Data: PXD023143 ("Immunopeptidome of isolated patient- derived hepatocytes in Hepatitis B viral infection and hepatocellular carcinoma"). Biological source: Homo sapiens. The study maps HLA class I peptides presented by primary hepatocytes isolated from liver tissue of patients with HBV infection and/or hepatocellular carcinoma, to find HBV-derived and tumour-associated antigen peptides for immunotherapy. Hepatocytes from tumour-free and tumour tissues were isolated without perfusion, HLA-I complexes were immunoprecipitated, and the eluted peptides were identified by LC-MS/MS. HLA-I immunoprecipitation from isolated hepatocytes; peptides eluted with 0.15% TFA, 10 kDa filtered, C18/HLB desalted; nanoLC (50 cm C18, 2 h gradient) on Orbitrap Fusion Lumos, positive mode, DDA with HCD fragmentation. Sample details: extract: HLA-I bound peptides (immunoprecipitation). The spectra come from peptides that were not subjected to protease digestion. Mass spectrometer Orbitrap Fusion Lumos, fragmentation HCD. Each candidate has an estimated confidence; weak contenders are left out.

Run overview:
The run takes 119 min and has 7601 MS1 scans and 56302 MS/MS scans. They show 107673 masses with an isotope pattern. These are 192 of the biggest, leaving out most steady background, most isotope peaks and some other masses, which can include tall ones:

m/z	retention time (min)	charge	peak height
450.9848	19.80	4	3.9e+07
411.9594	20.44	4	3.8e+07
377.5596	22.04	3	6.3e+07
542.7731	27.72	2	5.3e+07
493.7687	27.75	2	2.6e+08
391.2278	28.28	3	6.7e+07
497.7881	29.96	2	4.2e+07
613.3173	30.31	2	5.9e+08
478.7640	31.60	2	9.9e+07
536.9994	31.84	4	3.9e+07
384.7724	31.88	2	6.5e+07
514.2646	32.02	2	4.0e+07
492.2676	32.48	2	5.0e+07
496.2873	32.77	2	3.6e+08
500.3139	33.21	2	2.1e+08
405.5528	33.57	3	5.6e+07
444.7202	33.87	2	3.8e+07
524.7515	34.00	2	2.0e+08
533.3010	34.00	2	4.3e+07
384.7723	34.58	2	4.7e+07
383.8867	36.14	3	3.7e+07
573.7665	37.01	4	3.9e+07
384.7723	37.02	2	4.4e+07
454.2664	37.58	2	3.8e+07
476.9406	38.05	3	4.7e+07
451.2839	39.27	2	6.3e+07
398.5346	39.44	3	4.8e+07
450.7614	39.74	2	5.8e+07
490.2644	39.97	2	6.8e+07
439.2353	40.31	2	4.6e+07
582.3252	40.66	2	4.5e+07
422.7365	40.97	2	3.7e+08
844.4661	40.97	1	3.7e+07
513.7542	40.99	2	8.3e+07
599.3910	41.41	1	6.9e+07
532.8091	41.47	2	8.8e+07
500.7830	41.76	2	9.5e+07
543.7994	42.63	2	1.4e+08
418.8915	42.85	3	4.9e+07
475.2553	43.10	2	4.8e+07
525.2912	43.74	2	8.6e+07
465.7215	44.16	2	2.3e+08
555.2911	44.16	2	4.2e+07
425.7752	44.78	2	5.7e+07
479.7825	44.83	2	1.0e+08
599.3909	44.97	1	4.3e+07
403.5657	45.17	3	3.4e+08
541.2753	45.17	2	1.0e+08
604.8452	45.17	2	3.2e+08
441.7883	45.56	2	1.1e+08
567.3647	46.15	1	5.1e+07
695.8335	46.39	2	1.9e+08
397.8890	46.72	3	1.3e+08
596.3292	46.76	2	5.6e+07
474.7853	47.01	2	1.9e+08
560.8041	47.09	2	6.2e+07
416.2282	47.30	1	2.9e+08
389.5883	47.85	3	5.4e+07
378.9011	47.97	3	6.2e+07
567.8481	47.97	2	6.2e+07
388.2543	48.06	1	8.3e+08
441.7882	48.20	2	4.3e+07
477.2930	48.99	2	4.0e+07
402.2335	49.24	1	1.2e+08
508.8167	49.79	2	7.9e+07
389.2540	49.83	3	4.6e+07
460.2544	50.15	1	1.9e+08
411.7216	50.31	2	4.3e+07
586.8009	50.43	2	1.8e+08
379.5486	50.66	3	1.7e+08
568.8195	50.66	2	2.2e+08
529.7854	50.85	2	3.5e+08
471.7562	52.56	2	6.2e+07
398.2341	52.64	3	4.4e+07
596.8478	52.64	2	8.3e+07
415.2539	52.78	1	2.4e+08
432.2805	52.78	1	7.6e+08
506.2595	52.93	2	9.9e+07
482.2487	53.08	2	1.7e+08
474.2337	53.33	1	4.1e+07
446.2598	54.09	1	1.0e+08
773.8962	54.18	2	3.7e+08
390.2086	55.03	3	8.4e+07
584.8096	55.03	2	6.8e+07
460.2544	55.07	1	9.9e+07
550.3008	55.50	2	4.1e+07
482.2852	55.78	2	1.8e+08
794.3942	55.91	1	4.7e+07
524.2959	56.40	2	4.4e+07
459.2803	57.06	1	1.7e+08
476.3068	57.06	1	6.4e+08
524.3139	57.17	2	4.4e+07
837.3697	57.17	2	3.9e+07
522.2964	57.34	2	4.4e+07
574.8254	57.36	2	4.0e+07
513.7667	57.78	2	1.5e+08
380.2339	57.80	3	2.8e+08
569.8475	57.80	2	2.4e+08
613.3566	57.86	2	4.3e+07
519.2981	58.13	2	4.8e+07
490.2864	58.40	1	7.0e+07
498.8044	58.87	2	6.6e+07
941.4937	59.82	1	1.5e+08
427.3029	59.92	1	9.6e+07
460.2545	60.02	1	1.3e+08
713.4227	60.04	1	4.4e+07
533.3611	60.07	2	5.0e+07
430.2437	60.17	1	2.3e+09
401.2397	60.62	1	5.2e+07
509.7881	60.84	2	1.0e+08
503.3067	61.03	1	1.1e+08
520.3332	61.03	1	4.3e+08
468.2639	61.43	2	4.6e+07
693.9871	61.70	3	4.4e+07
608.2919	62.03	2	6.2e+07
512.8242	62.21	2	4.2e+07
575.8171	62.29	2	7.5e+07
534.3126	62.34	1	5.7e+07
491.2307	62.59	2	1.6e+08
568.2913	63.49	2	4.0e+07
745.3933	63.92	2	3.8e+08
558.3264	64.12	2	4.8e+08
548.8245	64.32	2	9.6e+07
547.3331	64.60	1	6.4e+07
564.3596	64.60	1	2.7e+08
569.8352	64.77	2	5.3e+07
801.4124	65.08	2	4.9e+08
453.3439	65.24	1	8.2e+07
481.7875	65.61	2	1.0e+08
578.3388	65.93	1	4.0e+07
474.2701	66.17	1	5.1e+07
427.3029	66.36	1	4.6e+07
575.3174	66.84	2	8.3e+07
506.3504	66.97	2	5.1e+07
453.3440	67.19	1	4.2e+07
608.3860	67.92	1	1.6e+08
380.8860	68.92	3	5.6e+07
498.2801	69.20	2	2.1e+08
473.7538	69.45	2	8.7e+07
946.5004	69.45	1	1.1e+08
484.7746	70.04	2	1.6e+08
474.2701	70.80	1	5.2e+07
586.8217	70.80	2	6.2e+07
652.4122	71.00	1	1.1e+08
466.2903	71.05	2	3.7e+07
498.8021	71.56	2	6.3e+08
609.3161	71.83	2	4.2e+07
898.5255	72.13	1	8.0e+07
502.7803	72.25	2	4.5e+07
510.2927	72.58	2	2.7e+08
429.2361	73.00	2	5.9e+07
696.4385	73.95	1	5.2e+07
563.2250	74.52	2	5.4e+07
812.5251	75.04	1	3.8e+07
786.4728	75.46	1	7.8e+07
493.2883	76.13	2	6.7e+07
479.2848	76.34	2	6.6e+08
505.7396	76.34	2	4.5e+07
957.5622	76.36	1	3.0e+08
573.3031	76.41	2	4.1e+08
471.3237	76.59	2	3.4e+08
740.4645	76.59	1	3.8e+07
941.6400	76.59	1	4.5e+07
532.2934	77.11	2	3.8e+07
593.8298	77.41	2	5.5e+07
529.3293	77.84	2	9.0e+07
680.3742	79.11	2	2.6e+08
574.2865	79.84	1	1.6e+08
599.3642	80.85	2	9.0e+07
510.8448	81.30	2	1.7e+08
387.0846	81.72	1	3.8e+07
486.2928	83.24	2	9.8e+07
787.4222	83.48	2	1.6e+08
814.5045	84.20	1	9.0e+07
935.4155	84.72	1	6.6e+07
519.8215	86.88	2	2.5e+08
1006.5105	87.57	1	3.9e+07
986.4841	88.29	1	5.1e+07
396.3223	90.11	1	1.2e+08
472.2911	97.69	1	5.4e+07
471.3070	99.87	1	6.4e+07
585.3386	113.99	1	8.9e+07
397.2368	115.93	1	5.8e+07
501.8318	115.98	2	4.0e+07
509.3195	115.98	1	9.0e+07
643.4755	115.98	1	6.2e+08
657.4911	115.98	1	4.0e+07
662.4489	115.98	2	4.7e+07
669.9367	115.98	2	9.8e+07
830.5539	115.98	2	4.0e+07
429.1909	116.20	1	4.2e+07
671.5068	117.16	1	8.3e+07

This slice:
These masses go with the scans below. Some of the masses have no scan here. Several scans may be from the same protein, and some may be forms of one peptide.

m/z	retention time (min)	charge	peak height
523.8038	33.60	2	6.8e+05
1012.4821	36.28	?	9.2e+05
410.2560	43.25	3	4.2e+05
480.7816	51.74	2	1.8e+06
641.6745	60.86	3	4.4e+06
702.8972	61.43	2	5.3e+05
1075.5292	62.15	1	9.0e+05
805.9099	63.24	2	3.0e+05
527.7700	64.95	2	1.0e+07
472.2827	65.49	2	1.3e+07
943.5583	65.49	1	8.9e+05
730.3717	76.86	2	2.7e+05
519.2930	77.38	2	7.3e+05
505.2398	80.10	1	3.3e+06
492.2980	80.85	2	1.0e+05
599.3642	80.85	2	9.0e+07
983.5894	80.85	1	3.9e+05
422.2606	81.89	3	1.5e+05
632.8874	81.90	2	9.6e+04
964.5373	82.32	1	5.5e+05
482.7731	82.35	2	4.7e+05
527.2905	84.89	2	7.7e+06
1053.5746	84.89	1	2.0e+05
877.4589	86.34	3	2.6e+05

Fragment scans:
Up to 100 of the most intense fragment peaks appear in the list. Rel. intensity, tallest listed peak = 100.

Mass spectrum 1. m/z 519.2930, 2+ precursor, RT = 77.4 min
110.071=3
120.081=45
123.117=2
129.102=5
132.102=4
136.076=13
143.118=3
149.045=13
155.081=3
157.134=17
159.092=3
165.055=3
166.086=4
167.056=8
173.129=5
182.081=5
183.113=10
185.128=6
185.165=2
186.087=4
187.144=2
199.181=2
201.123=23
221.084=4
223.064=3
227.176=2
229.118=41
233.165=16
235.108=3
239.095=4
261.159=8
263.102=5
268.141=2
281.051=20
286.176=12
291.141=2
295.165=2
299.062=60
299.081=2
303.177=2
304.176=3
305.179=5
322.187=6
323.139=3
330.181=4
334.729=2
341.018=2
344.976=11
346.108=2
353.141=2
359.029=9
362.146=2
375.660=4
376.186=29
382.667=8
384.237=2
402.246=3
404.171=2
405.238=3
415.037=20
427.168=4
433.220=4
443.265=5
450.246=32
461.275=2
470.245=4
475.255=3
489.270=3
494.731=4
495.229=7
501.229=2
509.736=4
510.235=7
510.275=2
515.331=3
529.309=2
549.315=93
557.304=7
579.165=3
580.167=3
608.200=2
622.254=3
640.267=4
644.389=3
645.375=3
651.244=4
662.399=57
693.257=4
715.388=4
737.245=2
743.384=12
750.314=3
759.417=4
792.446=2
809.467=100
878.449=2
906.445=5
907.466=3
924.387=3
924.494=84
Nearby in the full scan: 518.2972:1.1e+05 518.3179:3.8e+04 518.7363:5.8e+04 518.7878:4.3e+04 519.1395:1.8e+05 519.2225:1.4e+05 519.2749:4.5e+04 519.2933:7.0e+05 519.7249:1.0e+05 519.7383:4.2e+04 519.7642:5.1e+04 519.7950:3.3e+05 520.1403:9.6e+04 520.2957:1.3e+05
Call: IDFLVQRF - near certain
Source protein: Phosphatidylinositol 4-kinase alpha (PI4KA, P42356) (or a close relative)
Peaks accounted for: 120.081 [imm. F] | 166.086 [y1] | 201.123 [a2] | 229.118 [b2] | 233.165 [internal-FL-CO] | 235.108 [internal-DF-CO] | 261.159 [internal-FL] | 263.102 [internal-DF] | 304.176 [y2-H2O] | 322.187 [y2] | 376.186 [b3] | 384.237 [internal-VQR] | 405.238 [y6++] | 433.220 [y3-NH3] | 450.246 [y3] | 461.275 [a4] | 475.255 [internal-DFLV] | 489.270 [b4] | 549.315 [y4] | 645.375 [y5-NH3] | 662.399 [y5] | 792.446 [y6-NH3] | 809.467 [y6] | 907.466 [y7-NH3] | 924.494 [y7]

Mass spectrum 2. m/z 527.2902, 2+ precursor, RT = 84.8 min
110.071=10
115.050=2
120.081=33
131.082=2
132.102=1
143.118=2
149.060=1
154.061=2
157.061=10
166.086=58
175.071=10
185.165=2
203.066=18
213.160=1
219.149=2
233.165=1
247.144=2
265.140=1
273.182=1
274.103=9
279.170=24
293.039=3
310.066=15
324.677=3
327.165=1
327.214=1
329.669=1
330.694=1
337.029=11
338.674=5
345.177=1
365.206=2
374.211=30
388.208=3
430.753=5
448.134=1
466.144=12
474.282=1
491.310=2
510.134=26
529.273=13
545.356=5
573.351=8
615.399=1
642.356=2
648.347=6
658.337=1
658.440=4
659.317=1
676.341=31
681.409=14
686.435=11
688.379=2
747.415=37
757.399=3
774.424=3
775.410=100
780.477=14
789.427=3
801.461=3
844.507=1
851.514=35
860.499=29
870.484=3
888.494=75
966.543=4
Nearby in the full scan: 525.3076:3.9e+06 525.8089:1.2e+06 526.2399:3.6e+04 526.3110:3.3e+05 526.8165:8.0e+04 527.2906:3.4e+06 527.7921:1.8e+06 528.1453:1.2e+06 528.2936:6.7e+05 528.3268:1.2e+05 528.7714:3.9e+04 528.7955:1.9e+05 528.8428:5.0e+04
Call: SDAVRFVLF - near certain
Source protein: ATP-binding cassette sub-family G member 1 (ABCG1, P45844)
Peaks accounted for: 120.081 [imm. F] | 166.086 [y1] | 175.071 [a2] | 185.165 [internal-VL-CO] | 203.066 [b2] | 213.160 [internal-VL] | 219.149 [internal-FV-CO] | 247.144 [internal-FV] | 265.140 [b5++] | 274.103 [b3] | 279.170 [y2] | 327.214 [internal-AVR] | 329.669 [b6-H2O++] | 338.674 [b6++] | 388.208 [b7++] | 474.282 [internal-AVRF] | 529.273 [b5] | 648.347 [a6] | 658.337 [b6-H2O] | 659.317 [b6-NH3] | 676.341 [b6] | 681.409 [y5] | 747.415 [a7] | 757.399 [b7-H2O] | 775.410 [b7] | 780.477 [y6] | 851.514 [y7] | 860.499 [a8] | 870.484 [b8-H2O] | 888.494 [b8] | 966.543 [y8]

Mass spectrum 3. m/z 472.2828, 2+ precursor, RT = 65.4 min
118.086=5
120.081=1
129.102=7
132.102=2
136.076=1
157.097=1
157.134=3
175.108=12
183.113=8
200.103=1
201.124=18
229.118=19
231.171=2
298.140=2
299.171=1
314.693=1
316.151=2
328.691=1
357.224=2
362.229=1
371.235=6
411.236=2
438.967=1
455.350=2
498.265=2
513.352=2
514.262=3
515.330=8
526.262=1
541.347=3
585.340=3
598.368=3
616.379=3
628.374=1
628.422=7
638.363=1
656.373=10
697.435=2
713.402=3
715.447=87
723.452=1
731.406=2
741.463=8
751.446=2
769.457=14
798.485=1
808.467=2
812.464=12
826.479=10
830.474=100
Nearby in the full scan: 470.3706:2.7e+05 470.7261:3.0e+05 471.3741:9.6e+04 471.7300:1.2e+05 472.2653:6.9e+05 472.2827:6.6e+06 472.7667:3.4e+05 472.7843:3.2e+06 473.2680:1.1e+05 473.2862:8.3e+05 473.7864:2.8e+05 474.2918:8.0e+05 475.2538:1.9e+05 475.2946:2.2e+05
Call: IDSLRALGV - near certain
Source protein: Interferon-induced GTP-binding protein Mx1 (MX1, P20591) (or a close relative)
Peaks accounted for: 118.086 [y1] | 157.097 [y2-H2O] | 175.108 [y2] | 201.124 [a2] | 229.118 [b2] | 298.140 [b3-H2O] | 316.151 [b3] | 328.691 [b6++] | 357.224 [internal-SLR] | 515.330 [y5] | 585.340 [b5] | 628.374 [a6] | 638.363 [b6-H2O] | 656.373 [b6] | 697.435 [y7-H2O] | 715.447 [y7] | 741.463 [a7] | 751.446 [b7-H2O] | 769.457 [b7] | 798.485 [a8] | 808.467 [b8-H2O] | 812.464 [y8-H2O] | 826.479 [b8] | 830.474 [y8]

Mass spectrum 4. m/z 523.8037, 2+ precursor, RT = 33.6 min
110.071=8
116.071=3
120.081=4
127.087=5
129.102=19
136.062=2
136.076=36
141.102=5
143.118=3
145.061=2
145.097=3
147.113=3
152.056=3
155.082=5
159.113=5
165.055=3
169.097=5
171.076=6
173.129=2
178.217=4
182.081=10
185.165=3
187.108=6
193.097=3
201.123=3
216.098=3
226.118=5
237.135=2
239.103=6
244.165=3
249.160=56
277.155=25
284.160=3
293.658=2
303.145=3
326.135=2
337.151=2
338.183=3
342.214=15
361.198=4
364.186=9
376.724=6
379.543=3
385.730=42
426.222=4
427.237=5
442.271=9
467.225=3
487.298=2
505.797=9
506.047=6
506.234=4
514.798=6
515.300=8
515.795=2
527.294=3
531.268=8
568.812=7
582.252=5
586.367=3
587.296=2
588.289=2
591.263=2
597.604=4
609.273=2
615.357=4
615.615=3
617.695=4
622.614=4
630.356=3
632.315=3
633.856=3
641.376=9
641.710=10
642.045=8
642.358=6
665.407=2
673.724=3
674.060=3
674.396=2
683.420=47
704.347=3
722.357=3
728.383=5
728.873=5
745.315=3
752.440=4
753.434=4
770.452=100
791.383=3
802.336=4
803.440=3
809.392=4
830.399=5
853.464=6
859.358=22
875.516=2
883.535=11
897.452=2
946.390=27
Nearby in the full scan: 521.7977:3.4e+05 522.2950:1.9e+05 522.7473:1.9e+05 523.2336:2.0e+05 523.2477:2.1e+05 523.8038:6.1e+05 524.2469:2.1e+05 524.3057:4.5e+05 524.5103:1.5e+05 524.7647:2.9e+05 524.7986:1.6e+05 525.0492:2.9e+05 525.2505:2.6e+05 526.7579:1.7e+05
Call: YLSPVRSPK - near certain
Source protein: Retinoblastoma-associated protein (RB1, P06400)
Peaks accounted for: 129.102 [y1-H2O] | 136.076 [imm. Y] | 147.113 [y1] | 173.129 [internal-LS-CO] | 201.123 [internal-LS] | 244.165 [y2] | 249.160 [a2] | 277.155 [b2] | 284.160 [internal-SPV] | 342.214 [y6++] | 364.186 [b3] | 376.724 [y7-H2O++] | 385.730 [y7++] | 442.271 [y8++] | 487.298 [y4] | 514.798 [p-H2O++] | 515.300 [p-H2O++ M+1] | 586.367 [y5] | 665.407 [y6-H2O] | 683.420 [y6] | 752.440 [y7-H2O] | 770.452 [y7] | 803.440 [b7] | 883.535 [y8]

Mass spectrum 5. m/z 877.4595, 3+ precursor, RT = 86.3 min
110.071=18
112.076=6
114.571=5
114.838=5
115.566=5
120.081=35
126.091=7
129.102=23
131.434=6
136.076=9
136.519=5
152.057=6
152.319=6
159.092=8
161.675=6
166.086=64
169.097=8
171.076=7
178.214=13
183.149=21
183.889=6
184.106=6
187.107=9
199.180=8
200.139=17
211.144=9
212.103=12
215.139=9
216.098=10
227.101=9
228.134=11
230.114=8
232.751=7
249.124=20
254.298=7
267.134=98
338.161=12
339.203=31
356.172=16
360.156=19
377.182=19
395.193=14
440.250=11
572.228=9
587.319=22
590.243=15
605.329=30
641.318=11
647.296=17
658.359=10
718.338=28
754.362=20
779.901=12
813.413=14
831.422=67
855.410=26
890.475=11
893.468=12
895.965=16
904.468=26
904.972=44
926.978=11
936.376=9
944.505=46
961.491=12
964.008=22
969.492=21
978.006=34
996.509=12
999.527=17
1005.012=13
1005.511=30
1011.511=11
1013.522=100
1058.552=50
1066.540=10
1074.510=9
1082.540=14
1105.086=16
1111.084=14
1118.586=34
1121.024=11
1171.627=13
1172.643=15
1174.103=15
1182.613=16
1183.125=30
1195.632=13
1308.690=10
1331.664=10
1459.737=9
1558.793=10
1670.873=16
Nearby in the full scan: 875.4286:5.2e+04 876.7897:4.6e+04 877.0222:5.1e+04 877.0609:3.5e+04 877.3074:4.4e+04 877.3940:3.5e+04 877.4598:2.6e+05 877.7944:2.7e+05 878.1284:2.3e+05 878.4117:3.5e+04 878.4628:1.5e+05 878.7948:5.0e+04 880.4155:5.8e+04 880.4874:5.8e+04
Call: KSSQSEALLNITNNGIHFAPLQTF - near certain
Source protein: Short/branched chain specific acyl-CoA dehydrogenase, mitochondrial (ACADSB, P45954)
Peaks accounted for: 110.071 [imm. H] | 120.081 [imm. F] | 166.086 [y1] | 169.097 [internal-AP] | 183.149 [internal-PL-CO] | 200.139 [internal-LN-CO] | 211.144 [internal-PL] | 212.103 [internal-QT-H2O] | 215.139 [internal-IT] | 216.098 [internal-SQ] | 228.134 [internal-LN] | 230.114 [internal-QT] | 249.124 [y2-H2O] | 267.134 [y2] | 339.203 [internal-PLQ] | 356.172 [internal-HFA] | 377.182 [y3-H2O] | 395.193 [y3] | 440.250 [internal-PLQT] | 587.319 [y5-H2O] | 605.329 [y5] | 647.296 [b6] | 658.359 [y6-H2O] | 718.338 [b7] | 813.413 [b8-H2O] | 831.422 [b8] | 895.965 [b17-NH3++] | 904.468 [b17++] | 904.972 [b17++ M+1] | 944.505 [b9] | 969.492 [b18-NH3++] | 978.006 [b18++] | 1005.012 [b19-NH3++] | 1005.511 [b19-NH3++ M+1] | 1013.522 [b19++] | 1058.552 [b10] | 1118.586 [b21++] | 1171.627 [b11] | 1174.103 [b22-NH3++] | 1182.613 [b22++] | 1459.737 [y13] | 1670.873 [b16]

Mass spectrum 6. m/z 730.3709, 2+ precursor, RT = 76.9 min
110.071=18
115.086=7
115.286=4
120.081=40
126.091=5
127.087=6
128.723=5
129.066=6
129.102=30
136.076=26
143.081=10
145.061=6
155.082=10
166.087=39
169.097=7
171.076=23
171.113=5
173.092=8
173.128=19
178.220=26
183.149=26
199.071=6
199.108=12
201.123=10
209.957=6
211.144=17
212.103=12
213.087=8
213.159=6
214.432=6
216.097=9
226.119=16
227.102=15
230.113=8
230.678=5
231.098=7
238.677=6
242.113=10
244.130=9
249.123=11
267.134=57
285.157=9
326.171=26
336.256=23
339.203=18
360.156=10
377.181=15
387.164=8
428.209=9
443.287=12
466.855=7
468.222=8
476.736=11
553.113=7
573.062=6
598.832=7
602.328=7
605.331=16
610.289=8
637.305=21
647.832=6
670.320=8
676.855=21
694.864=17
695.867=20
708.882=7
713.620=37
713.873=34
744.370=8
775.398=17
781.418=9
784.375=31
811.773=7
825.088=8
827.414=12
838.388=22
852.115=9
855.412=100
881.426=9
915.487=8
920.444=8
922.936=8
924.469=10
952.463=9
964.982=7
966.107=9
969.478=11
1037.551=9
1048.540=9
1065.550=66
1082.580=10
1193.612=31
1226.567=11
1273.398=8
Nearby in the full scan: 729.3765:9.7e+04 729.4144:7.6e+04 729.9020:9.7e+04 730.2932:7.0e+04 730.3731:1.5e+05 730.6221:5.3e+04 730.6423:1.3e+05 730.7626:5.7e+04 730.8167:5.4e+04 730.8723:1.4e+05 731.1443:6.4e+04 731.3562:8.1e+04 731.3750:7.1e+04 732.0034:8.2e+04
Against scan 5, this peptide measures about 1170.63 Da lighter. Recurring here: that scan's y1, y2 and y5. Moved by the same mass, divided by the ion's charge: that scan's b19++ to 428.209 (b8++ here).
Call: TNNGIHFAPLQTF - near certain
Source protein: Short/branched chain specific acyl-CoA dehydrogenase, mitochondrial (ACADSB, P45954)
Peaks accounted for: 110.071 [imm. H] | 120.081 [imm. F] | 166.087 [y1] | 199.071 [b2-NH3] | 216.097 [b2] | 249.123 [y2-H2O] | 267.134 [y2] | 285.157 [internal-NGI] | 339.203 [internal-PLQ] | 377.181 [y3-H2O] | 387.164 [b4] | 428.209 [b8++] | 468.222 [b9-NH3++] | 476.736 [b9++] | 605.331 [y5] | 637.305 [b6] | 647.832 [b12++] | 784.375 [b7] | 827.414 [a8] | 838.388 [b8-NH3] | 855.412 [b8] | 924.469 [a9] | 952.463 [b9] | 1037.551 [a10] | 1065.550 [b10] | 1193.612 [b11]

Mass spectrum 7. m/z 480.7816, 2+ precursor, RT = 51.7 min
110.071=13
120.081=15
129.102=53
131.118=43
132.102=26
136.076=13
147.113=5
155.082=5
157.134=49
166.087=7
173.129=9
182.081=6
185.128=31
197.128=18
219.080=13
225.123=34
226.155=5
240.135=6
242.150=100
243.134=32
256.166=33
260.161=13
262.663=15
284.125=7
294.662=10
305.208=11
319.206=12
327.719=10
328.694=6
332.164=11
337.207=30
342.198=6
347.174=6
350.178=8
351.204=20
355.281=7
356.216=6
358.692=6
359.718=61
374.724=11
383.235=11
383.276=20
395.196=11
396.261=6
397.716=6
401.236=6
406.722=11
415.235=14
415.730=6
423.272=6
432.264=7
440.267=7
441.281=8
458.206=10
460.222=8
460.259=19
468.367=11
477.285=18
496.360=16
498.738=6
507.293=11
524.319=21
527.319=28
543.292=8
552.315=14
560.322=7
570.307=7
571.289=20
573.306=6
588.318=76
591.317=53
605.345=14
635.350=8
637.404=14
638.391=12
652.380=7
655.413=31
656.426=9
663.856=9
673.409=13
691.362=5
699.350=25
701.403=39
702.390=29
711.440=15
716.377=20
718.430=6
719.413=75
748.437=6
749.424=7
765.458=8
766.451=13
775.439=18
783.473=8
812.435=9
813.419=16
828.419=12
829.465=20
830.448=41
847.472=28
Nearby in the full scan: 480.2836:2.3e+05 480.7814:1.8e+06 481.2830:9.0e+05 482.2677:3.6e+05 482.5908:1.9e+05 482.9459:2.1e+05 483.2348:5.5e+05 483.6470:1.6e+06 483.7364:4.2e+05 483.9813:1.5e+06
Call: LQKAM[Oxidation]LQL - near certain
Source protein: Interferon-induced GTP-binding protein Mx1 (MX1, P20591)
Peaks accounted for: 132.102 [y1] | 225.123 [b2-NH3] | 242.150 [b2] | 243.134 [y2-NH3] | 260.161 [y2] | 294.662 [b5++] | 332.164 [internal-AM[Oxidation]L] | 342.198 [b6-H2O++] | 347.174 [internal-KAM[Oxidation]] | 351.204 [b6++] | 356.216 [y3-NH3] | 406.722 [b7-NH3++] | 415.235 [b7++] | 415.730 [y7-NH3++] | 423.272 [b4-H2O] | 441.281 [b4] | 460.222 [internal-AM[Oxidation]LQ] | 460.259 [internal-KAM[Oxidation]L] | 524.319 [b5-CH4SO] | 527.319 [y5-CH4SO] | 560.322 [a5] | 570.307 [b5-H2O] | 571.289 [b5-NH3] | 588.318 [b5] | 591.317 [y5] | 637.404 [b6-CH4SO] | 655.413 [y6-CH4SO] | 673.409 [a6] | 701.403 [b6] | 702.390 [y6-NH3] | 719.413 [y6] | 765.458 [b7-CH4SO] | 783.473 [y7-CH4SO] | 812.435 [b7-NH3] | 829.465 [b7] | 830.448 [y7-NH3] | 847.472 [y7]

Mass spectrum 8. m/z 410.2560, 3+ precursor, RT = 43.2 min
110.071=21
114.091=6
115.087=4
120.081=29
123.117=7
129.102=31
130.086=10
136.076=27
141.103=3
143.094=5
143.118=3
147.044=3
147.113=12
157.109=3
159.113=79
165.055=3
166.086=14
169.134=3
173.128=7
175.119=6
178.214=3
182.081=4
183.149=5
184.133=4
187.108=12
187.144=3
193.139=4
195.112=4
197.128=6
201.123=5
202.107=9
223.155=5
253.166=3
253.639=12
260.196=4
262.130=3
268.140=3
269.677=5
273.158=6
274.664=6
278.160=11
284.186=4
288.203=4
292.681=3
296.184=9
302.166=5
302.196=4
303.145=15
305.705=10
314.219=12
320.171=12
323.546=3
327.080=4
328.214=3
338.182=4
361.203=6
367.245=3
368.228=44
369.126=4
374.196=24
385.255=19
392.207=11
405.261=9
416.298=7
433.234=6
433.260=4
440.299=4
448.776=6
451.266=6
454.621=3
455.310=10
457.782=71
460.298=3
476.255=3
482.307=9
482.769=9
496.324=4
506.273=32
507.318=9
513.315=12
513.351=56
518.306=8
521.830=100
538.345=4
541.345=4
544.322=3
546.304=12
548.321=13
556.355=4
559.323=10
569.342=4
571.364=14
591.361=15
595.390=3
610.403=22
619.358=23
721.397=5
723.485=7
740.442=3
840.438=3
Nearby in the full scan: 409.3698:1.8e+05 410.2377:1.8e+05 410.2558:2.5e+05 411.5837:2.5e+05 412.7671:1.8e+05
Call: SVYRLPPLRK - near certain
Source protein: Histidine-rich glycoprotein (HRG, P04196)
Peaks accounted for: 129.102 [y1-H2O] | 130.086 [y1-NH3] | 136.076 [imm. Y] | 147.113 [y1] | 159.113 [a2] | 187.108 [b2] | 253.639 [b4++] | 305.705 [y5++] | 367.245 [internal-RLP] | 416.298 [y3] | 440.299 [y7++] | 496.324 [y4-NH3] | 506.273 [b4] | 513.315 [y8-NH3++] | 513.351 [y4] | 521.830 [y8++] | 571.364 [y9++] | 591.361 [a5] | 610.403 [y5] | 619.358 [b5] | 723.485 [y6]

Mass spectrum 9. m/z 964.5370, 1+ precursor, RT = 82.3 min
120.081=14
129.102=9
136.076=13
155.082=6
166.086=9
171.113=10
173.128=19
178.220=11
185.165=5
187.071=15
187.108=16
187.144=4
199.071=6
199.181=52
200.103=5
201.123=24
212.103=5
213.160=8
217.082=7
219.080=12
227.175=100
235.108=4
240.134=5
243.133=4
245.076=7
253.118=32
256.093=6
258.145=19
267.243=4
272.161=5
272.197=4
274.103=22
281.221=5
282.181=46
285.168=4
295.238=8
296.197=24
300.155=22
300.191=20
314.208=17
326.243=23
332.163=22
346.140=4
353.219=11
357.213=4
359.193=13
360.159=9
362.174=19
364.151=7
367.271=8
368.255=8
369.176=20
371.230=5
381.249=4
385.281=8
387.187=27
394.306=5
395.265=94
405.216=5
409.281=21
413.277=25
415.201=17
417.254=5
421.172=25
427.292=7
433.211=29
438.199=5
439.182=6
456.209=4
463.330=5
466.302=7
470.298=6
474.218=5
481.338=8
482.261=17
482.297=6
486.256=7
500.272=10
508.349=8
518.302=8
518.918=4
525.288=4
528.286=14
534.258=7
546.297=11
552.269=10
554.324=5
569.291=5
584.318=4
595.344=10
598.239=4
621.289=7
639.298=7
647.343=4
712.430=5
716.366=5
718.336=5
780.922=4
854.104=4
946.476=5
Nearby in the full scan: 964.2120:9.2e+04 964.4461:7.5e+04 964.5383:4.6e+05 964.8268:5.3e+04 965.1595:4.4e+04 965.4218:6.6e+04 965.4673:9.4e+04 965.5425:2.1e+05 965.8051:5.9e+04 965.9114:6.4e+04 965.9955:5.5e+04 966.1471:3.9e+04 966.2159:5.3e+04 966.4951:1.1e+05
Call: ILVSIGESF - near certain
Source protein: Retinoblastoma-associated protein (RB1, P06400)
Peaks accounted for: 120.081 [imm. F] | 166.086 [y1] | 199.181 [a2] | 227.175 [b2] | 235.108 [y2-H2O] | 240.134 [internal-SIG-H2O] | 253.118 [y2] | 256.093 [internal-GES-H2O] | 258.145 [internal-SIG] | 274.103 [internal-GES] | 282.181 [internal-LVS-H2O] | 300.155 [internal-IGE] | 300.191 [internal-LVS] | 326.243 [b3] | 357.213 [internal-VSIG] | 364.151 [y3-H2O] | 385.281 [a4] | 387.187 [internal-SIGE] | 395.265 [b4-H2O] | 413.277 [b4] | 421.172 [y4-H2O] | 439.182 [y4] | 508.349 [b5-H2O] | 534.258 [y5-H2O] | 552.269 [y5] | 621.289 [y6-H2O] | 639.298 [y6] | 712.430 [b7]

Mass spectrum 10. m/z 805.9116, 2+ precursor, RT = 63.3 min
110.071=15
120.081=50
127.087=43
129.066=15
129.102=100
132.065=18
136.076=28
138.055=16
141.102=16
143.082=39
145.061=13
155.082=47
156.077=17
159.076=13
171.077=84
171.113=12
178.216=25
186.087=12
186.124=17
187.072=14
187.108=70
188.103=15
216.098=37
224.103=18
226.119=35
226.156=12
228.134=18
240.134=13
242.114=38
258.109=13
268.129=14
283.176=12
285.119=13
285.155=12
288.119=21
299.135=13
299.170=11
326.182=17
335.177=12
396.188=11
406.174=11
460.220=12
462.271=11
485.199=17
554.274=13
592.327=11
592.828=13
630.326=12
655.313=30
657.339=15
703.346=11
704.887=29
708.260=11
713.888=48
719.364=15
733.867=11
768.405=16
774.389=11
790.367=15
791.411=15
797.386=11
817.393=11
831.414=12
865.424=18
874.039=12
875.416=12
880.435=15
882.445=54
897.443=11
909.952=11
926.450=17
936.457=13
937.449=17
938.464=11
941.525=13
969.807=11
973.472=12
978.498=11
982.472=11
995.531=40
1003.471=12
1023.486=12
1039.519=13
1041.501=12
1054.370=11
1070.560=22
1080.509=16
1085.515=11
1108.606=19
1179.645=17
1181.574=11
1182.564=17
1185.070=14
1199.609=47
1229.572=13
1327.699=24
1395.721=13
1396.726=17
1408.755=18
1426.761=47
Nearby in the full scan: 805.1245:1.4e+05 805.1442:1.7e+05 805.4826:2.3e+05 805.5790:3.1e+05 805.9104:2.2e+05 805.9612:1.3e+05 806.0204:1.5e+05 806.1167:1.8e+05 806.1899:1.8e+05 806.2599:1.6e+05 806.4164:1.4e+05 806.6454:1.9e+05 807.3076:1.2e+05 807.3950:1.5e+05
Call: SQSEALLNITNNGIH - near certain
Source protein: Short/branched chain specific acyl-CoA dehydrogenase, mitochondrial (ACADSB, P45954)
Peaks accounted for: 110.071 [imm. H] | 156.077 [y1] | 188.103 [a2] | 216.098 [b2] | 285.119 [b3-H2O] | 326.182 [y3] | 485.199 [b5-H2O] | 554.274 [y5] | 655.313 [y6] | 768.405 [y7] | 797.386 [p-NH3++] | 865.424 [y8-NH3] | 882.445 [y8] | 978.498 [y9-NH3] | 995.531 [y9] | 1108.606 [y10] | 1179.645 [y11] | 1395.721 [y13] | 1396.726 [y13 M+1]

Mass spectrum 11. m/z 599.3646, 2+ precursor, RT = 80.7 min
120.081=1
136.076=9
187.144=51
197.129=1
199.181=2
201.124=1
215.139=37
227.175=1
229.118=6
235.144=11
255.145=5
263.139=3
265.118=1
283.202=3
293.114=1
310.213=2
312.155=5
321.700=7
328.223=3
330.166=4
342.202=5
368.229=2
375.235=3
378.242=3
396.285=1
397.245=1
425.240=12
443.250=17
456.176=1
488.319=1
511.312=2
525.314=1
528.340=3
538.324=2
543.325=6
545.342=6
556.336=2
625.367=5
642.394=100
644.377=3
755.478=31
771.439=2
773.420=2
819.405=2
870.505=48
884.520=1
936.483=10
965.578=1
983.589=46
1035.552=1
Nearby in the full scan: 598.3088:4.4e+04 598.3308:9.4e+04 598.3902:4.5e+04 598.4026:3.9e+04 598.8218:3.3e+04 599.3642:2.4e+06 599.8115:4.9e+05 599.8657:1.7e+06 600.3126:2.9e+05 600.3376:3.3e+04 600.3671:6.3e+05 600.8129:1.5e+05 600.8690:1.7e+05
Call: TLIDLPGITRV - likely; or TIIDLPGITRV - long shot
The sequence fits with Ile and with Leu.
Source protein: Interferon-induced GTP-binding protein Mx1 (MX1, P20591) (or a close relative)
Peaks accounted for (first sequence): 187.144 [a2] | 197.129 [b2-H2O] | 199.181 [internal-LI-CO] | 201.124 [internal-ID-CO] | 215.139 [b2] | 227.175 [internal-LI] | 229.118 [internal-ID] | 310.213 [b3-H2O] | 321.700 [y6++] | 328.223 [b3] | 342.202 [internal-LID] | 375.235 [y3] | 378.242 [y7++] | 425.240 [b4-H2O] | 443.250 [b4] | 488.319 [y4] | 525.314 [internal-PGITR] | 528.340 [a5] | 538.324 [b5-H2O] | 545.342 [y5] | 556.336 [b5] | 625.367 [y6-NH3] | 642.394 [y6] | 755.478 [y7] | 870.505 [y8] | 965.578 [y9-H2O] | 983.589 [y9]

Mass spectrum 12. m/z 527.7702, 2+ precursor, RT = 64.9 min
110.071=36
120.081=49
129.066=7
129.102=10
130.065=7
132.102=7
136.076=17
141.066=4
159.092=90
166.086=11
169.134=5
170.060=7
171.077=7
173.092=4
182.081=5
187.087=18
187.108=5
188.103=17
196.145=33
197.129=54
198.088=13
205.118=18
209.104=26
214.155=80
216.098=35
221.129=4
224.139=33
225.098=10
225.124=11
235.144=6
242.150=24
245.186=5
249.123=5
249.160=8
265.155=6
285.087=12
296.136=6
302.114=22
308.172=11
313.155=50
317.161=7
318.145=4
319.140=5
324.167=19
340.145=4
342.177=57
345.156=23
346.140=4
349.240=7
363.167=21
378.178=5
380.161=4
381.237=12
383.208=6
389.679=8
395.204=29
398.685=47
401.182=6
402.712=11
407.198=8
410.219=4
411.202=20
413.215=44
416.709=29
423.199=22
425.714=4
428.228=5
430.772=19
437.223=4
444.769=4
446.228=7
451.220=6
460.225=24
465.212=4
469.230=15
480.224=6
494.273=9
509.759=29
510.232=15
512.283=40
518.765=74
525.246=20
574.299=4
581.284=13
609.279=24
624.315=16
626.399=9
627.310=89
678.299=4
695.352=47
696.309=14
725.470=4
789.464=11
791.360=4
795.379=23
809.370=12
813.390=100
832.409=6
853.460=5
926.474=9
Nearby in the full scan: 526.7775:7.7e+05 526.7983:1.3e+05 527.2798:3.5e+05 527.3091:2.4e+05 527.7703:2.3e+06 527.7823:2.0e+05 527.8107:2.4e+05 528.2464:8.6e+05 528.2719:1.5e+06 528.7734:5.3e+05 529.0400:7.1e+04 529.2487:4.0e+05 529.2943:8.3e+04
Call: QLWDVAHSV - near certain
Source protein: Glycogen [starch] synthase, liver (GYS2, P54840)
Peaks accounted for: 110.071 [imm. H] | 159.092 [imm. W] | 187.108 [y2-H2O] | 205.118 [y2] | 209.104 [internal-AH] | 214.155 [a2] | 224.139 [b2-H2O] | 225.098 [internal-HS] | 225.124 [b2-NH3] | 242.150 [b2] | 296.136 [internal-AHS] | 302.114 [internal-WD] | 308.172 [internal-VAH] | 324.167 [y3-H2O] | 342.177 [y3] | 395.204 [y4-H2O] | 401.182 [internal-WDV] | 407.198 [y7++] | 410.219 [b3-H2O] | 411.202 [b3-NH3] | 413.215 [y4] | 416.709 [b7-H2O++] | 423.199 [internal-DVAH] | 425.714 [b7++] | 428.228 [b3] | 460.225 [b8-H2O++] | 469.230 [b8++] | 494.273 [y5-H2O] | 512.283 [y5] | 518.765 [p-H2O++] | 525.246 [b4-H2O] | 624.315 [b5-H2O] | 627.310 [y6] | 695.352 [b6-H2O] | 795.379 [y7-H2O] | 813.390 [y7] | 832.409 [b7-H2O] | 926.474 [y8]

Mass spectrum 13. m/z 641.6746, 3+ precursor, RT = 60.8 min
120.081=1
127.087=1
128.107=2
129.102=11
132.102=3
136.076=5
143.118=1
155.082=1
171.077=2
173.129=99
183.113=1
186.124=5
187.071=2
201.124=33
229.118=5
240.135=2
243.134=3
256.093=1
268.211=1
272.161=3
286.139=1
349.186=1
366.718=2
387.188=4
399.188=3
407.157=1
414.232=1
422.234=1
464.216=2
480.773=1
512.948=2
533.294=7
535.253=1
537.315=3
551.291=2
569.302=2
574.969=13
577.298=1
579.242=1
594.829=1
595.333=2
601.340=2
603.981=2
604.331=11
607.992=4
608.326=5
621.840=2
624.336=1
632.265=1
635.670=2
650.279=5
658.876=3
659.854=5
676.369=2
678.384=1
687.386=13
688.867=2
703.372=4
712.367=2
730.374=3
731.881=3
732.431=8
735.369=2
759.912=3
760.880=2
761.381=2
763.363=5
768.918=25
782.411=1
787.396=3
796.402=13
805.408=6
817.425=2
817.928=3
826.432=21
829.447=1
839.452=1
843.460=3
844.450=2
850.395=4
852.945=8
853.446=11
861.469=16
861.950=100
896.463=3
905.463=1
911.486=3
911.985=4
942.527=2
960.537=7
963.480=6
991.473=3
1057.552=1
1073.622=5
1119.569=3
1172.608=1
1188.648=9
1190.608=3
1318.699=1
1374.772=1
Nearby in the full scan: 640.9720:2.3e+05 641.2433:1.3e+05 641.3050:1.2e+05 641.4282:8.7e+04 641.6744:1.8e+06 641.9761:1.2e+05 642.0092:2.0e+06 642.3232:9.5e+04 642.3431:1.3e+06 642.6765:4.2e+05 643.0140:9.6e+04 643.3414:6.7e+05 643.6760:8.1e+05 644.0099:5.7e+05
Call: no peptide assigned

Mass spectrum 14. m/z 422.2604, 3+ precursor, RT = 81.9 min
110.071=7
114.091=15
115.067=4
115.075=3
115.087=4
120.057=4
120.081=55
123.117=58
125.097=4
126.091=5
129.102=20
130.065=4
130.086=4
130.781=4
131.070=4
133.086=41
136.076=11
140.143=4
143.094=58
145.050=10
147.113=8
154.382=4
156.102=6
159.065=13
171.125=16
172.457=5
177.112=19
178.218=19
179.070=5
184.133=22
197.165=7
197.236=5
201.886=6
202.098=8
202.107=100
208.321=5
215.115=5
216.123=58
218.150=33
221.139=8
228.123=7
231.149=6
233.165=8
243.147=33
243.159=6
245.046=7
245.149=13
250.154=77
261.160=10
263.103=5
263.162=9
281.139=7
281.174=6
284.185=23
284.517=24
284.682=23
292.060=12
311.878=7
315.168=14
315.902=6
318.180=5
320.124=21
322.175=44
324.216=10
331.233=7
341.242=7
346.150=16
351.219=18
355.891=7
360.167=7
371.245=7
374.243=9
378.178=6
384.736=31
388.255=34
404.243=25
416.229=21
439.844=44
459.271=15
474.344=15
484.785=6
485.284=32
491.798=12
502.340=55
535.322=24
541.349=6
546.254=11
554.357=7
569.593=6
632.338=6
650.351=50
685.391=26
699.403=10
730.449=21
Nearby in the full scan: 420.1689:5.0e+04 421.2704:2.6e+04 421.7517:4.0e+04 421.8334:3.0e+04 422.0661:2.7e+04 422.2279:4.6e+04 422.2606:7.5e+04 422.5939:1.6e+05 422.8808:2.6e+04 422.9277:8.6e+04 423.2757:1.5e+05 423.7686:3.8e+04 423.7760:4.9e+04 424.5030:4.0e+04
Call: KLFLIDFGLAK - near certain
Source protein: Casein kinase I isoform alpha-like (CSNK1A1L, Q8N752) (or a close relative)
Peaks accounted for: 120.081 [imm. F] | 129.102 [y1-H2O] | 130.086 [y1-NH3] | 147.113 [y1] | 218.150 [y2] | 243.159 [b4-NH3++] | 331.233 [y3] | 371.245 [b3-H2O] | 388.255 [y4] | 474.344 [a4] | 502.340 [b4] | 535.322 [y5] | 632.338 [y6-H2O] | 650.351 [y6] | 730.449 [b6]

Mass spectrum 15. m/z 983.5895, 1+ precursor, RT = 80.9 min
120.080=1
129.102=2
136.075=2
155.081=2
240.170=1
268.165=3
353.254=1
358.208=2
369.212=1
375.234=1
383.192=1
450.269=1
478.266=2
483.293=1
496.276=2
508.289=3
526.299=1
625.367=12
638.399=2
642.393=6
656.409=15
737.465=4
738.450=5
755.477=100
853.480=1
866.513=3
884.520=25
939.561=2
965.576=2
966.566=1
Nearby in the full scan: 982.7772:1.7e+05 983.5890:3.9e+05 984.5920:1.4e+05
Call: IDLPGITRV - near certain
Source protein: Interferon-induced GTP-binding protein Mx1 (MX1, P20591) (or a close relative)
Peaks accounted for: 155.081 [internal-PG] | 268.165 [internal-LPG] | 369.212 [internal-PGIT] | 375.234 [y3] | 383.192 [internal-DLPG] | 478.266 [b5-H2O] | 496.276 [b5] | 625.367 [y6-NH3] | 642.393 [y6] | 737.465 [y7-H2O] | 738.450 [y7-NH3] | 755.477 [y7] | 853.480 [y8-NH3] | 866.513 [b8] | 965.576 [p-H2O] | 966.566 [p-NH3]

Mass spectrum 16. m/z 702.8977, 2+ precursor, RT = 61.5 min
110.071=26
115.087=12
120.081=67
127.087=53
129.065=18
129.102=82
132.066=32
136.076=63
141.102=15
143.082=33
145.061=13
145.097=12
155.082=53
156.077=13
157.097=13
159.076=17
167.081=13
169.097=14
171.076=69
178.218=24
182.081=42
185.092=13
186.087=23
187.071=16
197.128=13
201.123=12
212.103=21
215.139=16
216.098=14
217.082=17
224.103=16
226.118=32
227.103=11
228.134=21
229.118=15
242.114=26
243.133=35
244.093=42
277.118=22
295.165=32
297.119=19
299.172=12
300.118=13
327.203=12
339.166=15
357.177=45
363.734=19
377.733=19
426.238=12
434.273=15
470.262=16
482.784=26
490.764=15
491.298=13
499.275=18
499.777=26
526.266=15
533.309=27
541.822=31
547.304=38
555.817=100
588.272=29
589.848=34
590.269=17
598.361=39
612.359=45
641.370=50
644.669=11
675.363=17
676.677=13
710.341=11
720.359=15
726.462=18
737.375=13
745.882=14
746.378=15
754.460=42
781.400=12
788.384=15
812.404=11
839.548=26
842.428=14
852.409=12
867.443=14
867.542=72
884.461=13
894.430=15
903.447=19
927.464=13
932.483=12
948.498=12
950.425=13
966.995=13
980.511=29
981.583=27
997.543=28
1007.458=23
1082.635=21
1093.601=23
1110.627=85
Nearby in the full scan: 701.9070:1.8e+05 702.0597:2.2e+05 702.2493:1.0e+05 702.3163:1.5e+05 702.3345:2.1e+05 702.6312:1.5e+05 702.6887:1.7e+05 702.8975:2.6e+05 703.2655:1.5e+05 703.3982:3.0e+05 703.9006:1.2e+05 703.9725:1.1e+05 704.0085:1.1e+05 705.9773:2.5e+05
Call: RQKVEILNELY - near certain
Source protein: Transport and Golgi organization protein 1 homolog (MIA3, Q5JRA6)
Peaks accounted for: 136.076 [imm. Y] | 182.081 [y1] | 295.165 [y2] | 339.166 [internal-LNE-H2O] | 357.177 [internal-LNE] | 377.733 [b6++] | 434.273 [b7++] | 470.262 [internal-EILN] | 482.784 [b8-NH3++] | 491.298 [b8++] | 547.304 [b9-NH3++] | 555.817 [b9++] | 612.359 [b10++] | 641.370 [b5] | 726.462 [a6] | 754.460 [b6] | 839.548 [a7] | 867.542 [b7] | 981.583 [b8] | 1082.635 [a9] | 1093.601 [b9-NH3] | 1110.627 [b9]

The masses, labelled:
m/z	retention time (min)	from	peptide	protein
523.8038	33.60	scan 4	YLSPVRSPK	RB1
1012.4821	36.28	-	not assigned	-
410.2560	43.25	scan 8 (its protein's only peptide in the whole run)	SVYRLPPLRK	HRG (rests on one peptide)
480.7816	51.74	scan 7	LQKAM[Oxidation]LQL	MX1
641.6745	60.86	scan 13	not assigned	-
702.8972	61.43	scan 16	RQKVEILNELY	MIA3
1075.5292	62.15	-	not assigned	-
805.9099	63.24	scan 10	SQSEALLNITNNGIH	ACADSB
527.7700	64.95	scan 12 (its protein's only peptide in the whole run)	QLWDVAHSV	GYS2 (rests on one peptide)
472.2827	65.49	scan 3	IDSLRALGV	MX1 (or a close relative)
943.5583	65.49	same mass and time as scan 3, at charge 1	IDSLRALGV	MX1 (or a close relative)
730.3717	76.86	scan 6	TNNGIHFAPLQTF	ACADSB
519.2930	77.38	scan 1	IDFLVQRF	PI4KA (or a close relative)
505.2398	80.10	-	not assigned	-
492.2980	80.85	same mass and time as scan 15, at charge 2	IDLPGITRV	MX1 (or a close relative)
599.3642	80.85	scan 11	TLIDLPGITRV (I or L uncertain)	MX1 (or a close relative)
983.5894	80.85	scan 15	IDLPGITRV	MX1 (or a close relative)
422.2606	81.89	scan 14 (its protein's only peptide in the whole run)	KLFLIDFGLAK	CSNK1A1L (or a close relative) (rests on one peptide)
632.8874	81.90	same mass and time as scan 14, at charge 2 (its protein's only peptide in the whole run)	KLFLIDFGLAK	CSNK1A1L (or a close relative) (rests on one peptide)
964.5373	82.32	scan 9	ILVSIGESF	RB1
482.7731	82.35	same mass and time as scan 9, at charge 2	ILVSIGESF	RB1
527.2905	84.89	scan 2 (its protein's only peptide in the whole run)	SDAVRFVLF	ABCG1 (rests on one peptide)
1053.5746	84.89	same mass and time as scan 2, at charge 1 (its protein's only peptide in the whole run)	SDAVRFVLF	ABCG1 (rests on one peptide)
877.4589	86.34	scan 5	KSSQSEALLNITNNGIHFAPLQTF	ACADSB

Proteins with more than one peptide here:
- Scans 3, 7, 11 and 15: 4 peptides of Interferon-induced GTP-binding protein Mx1 (MX1, P20591). These scans cover residues 56-64, 175-185 and 612-619 of its 662 residues. 3 of the peptides could also come from a close relative.
- Scans 4 and 9: 2 peptides of Retinoblastoma-associated protein (RB1, P06400). These scans cover residues 606-614 and 831-839 of its 928 residues.
- Scans 5, 6 and 10: 3 peptides of Short/branched chain specific acyl-CoA dehydrogenase, mitochondrial (ACADSB, P45954). These scans cover residues 34-57 of its 432 residues.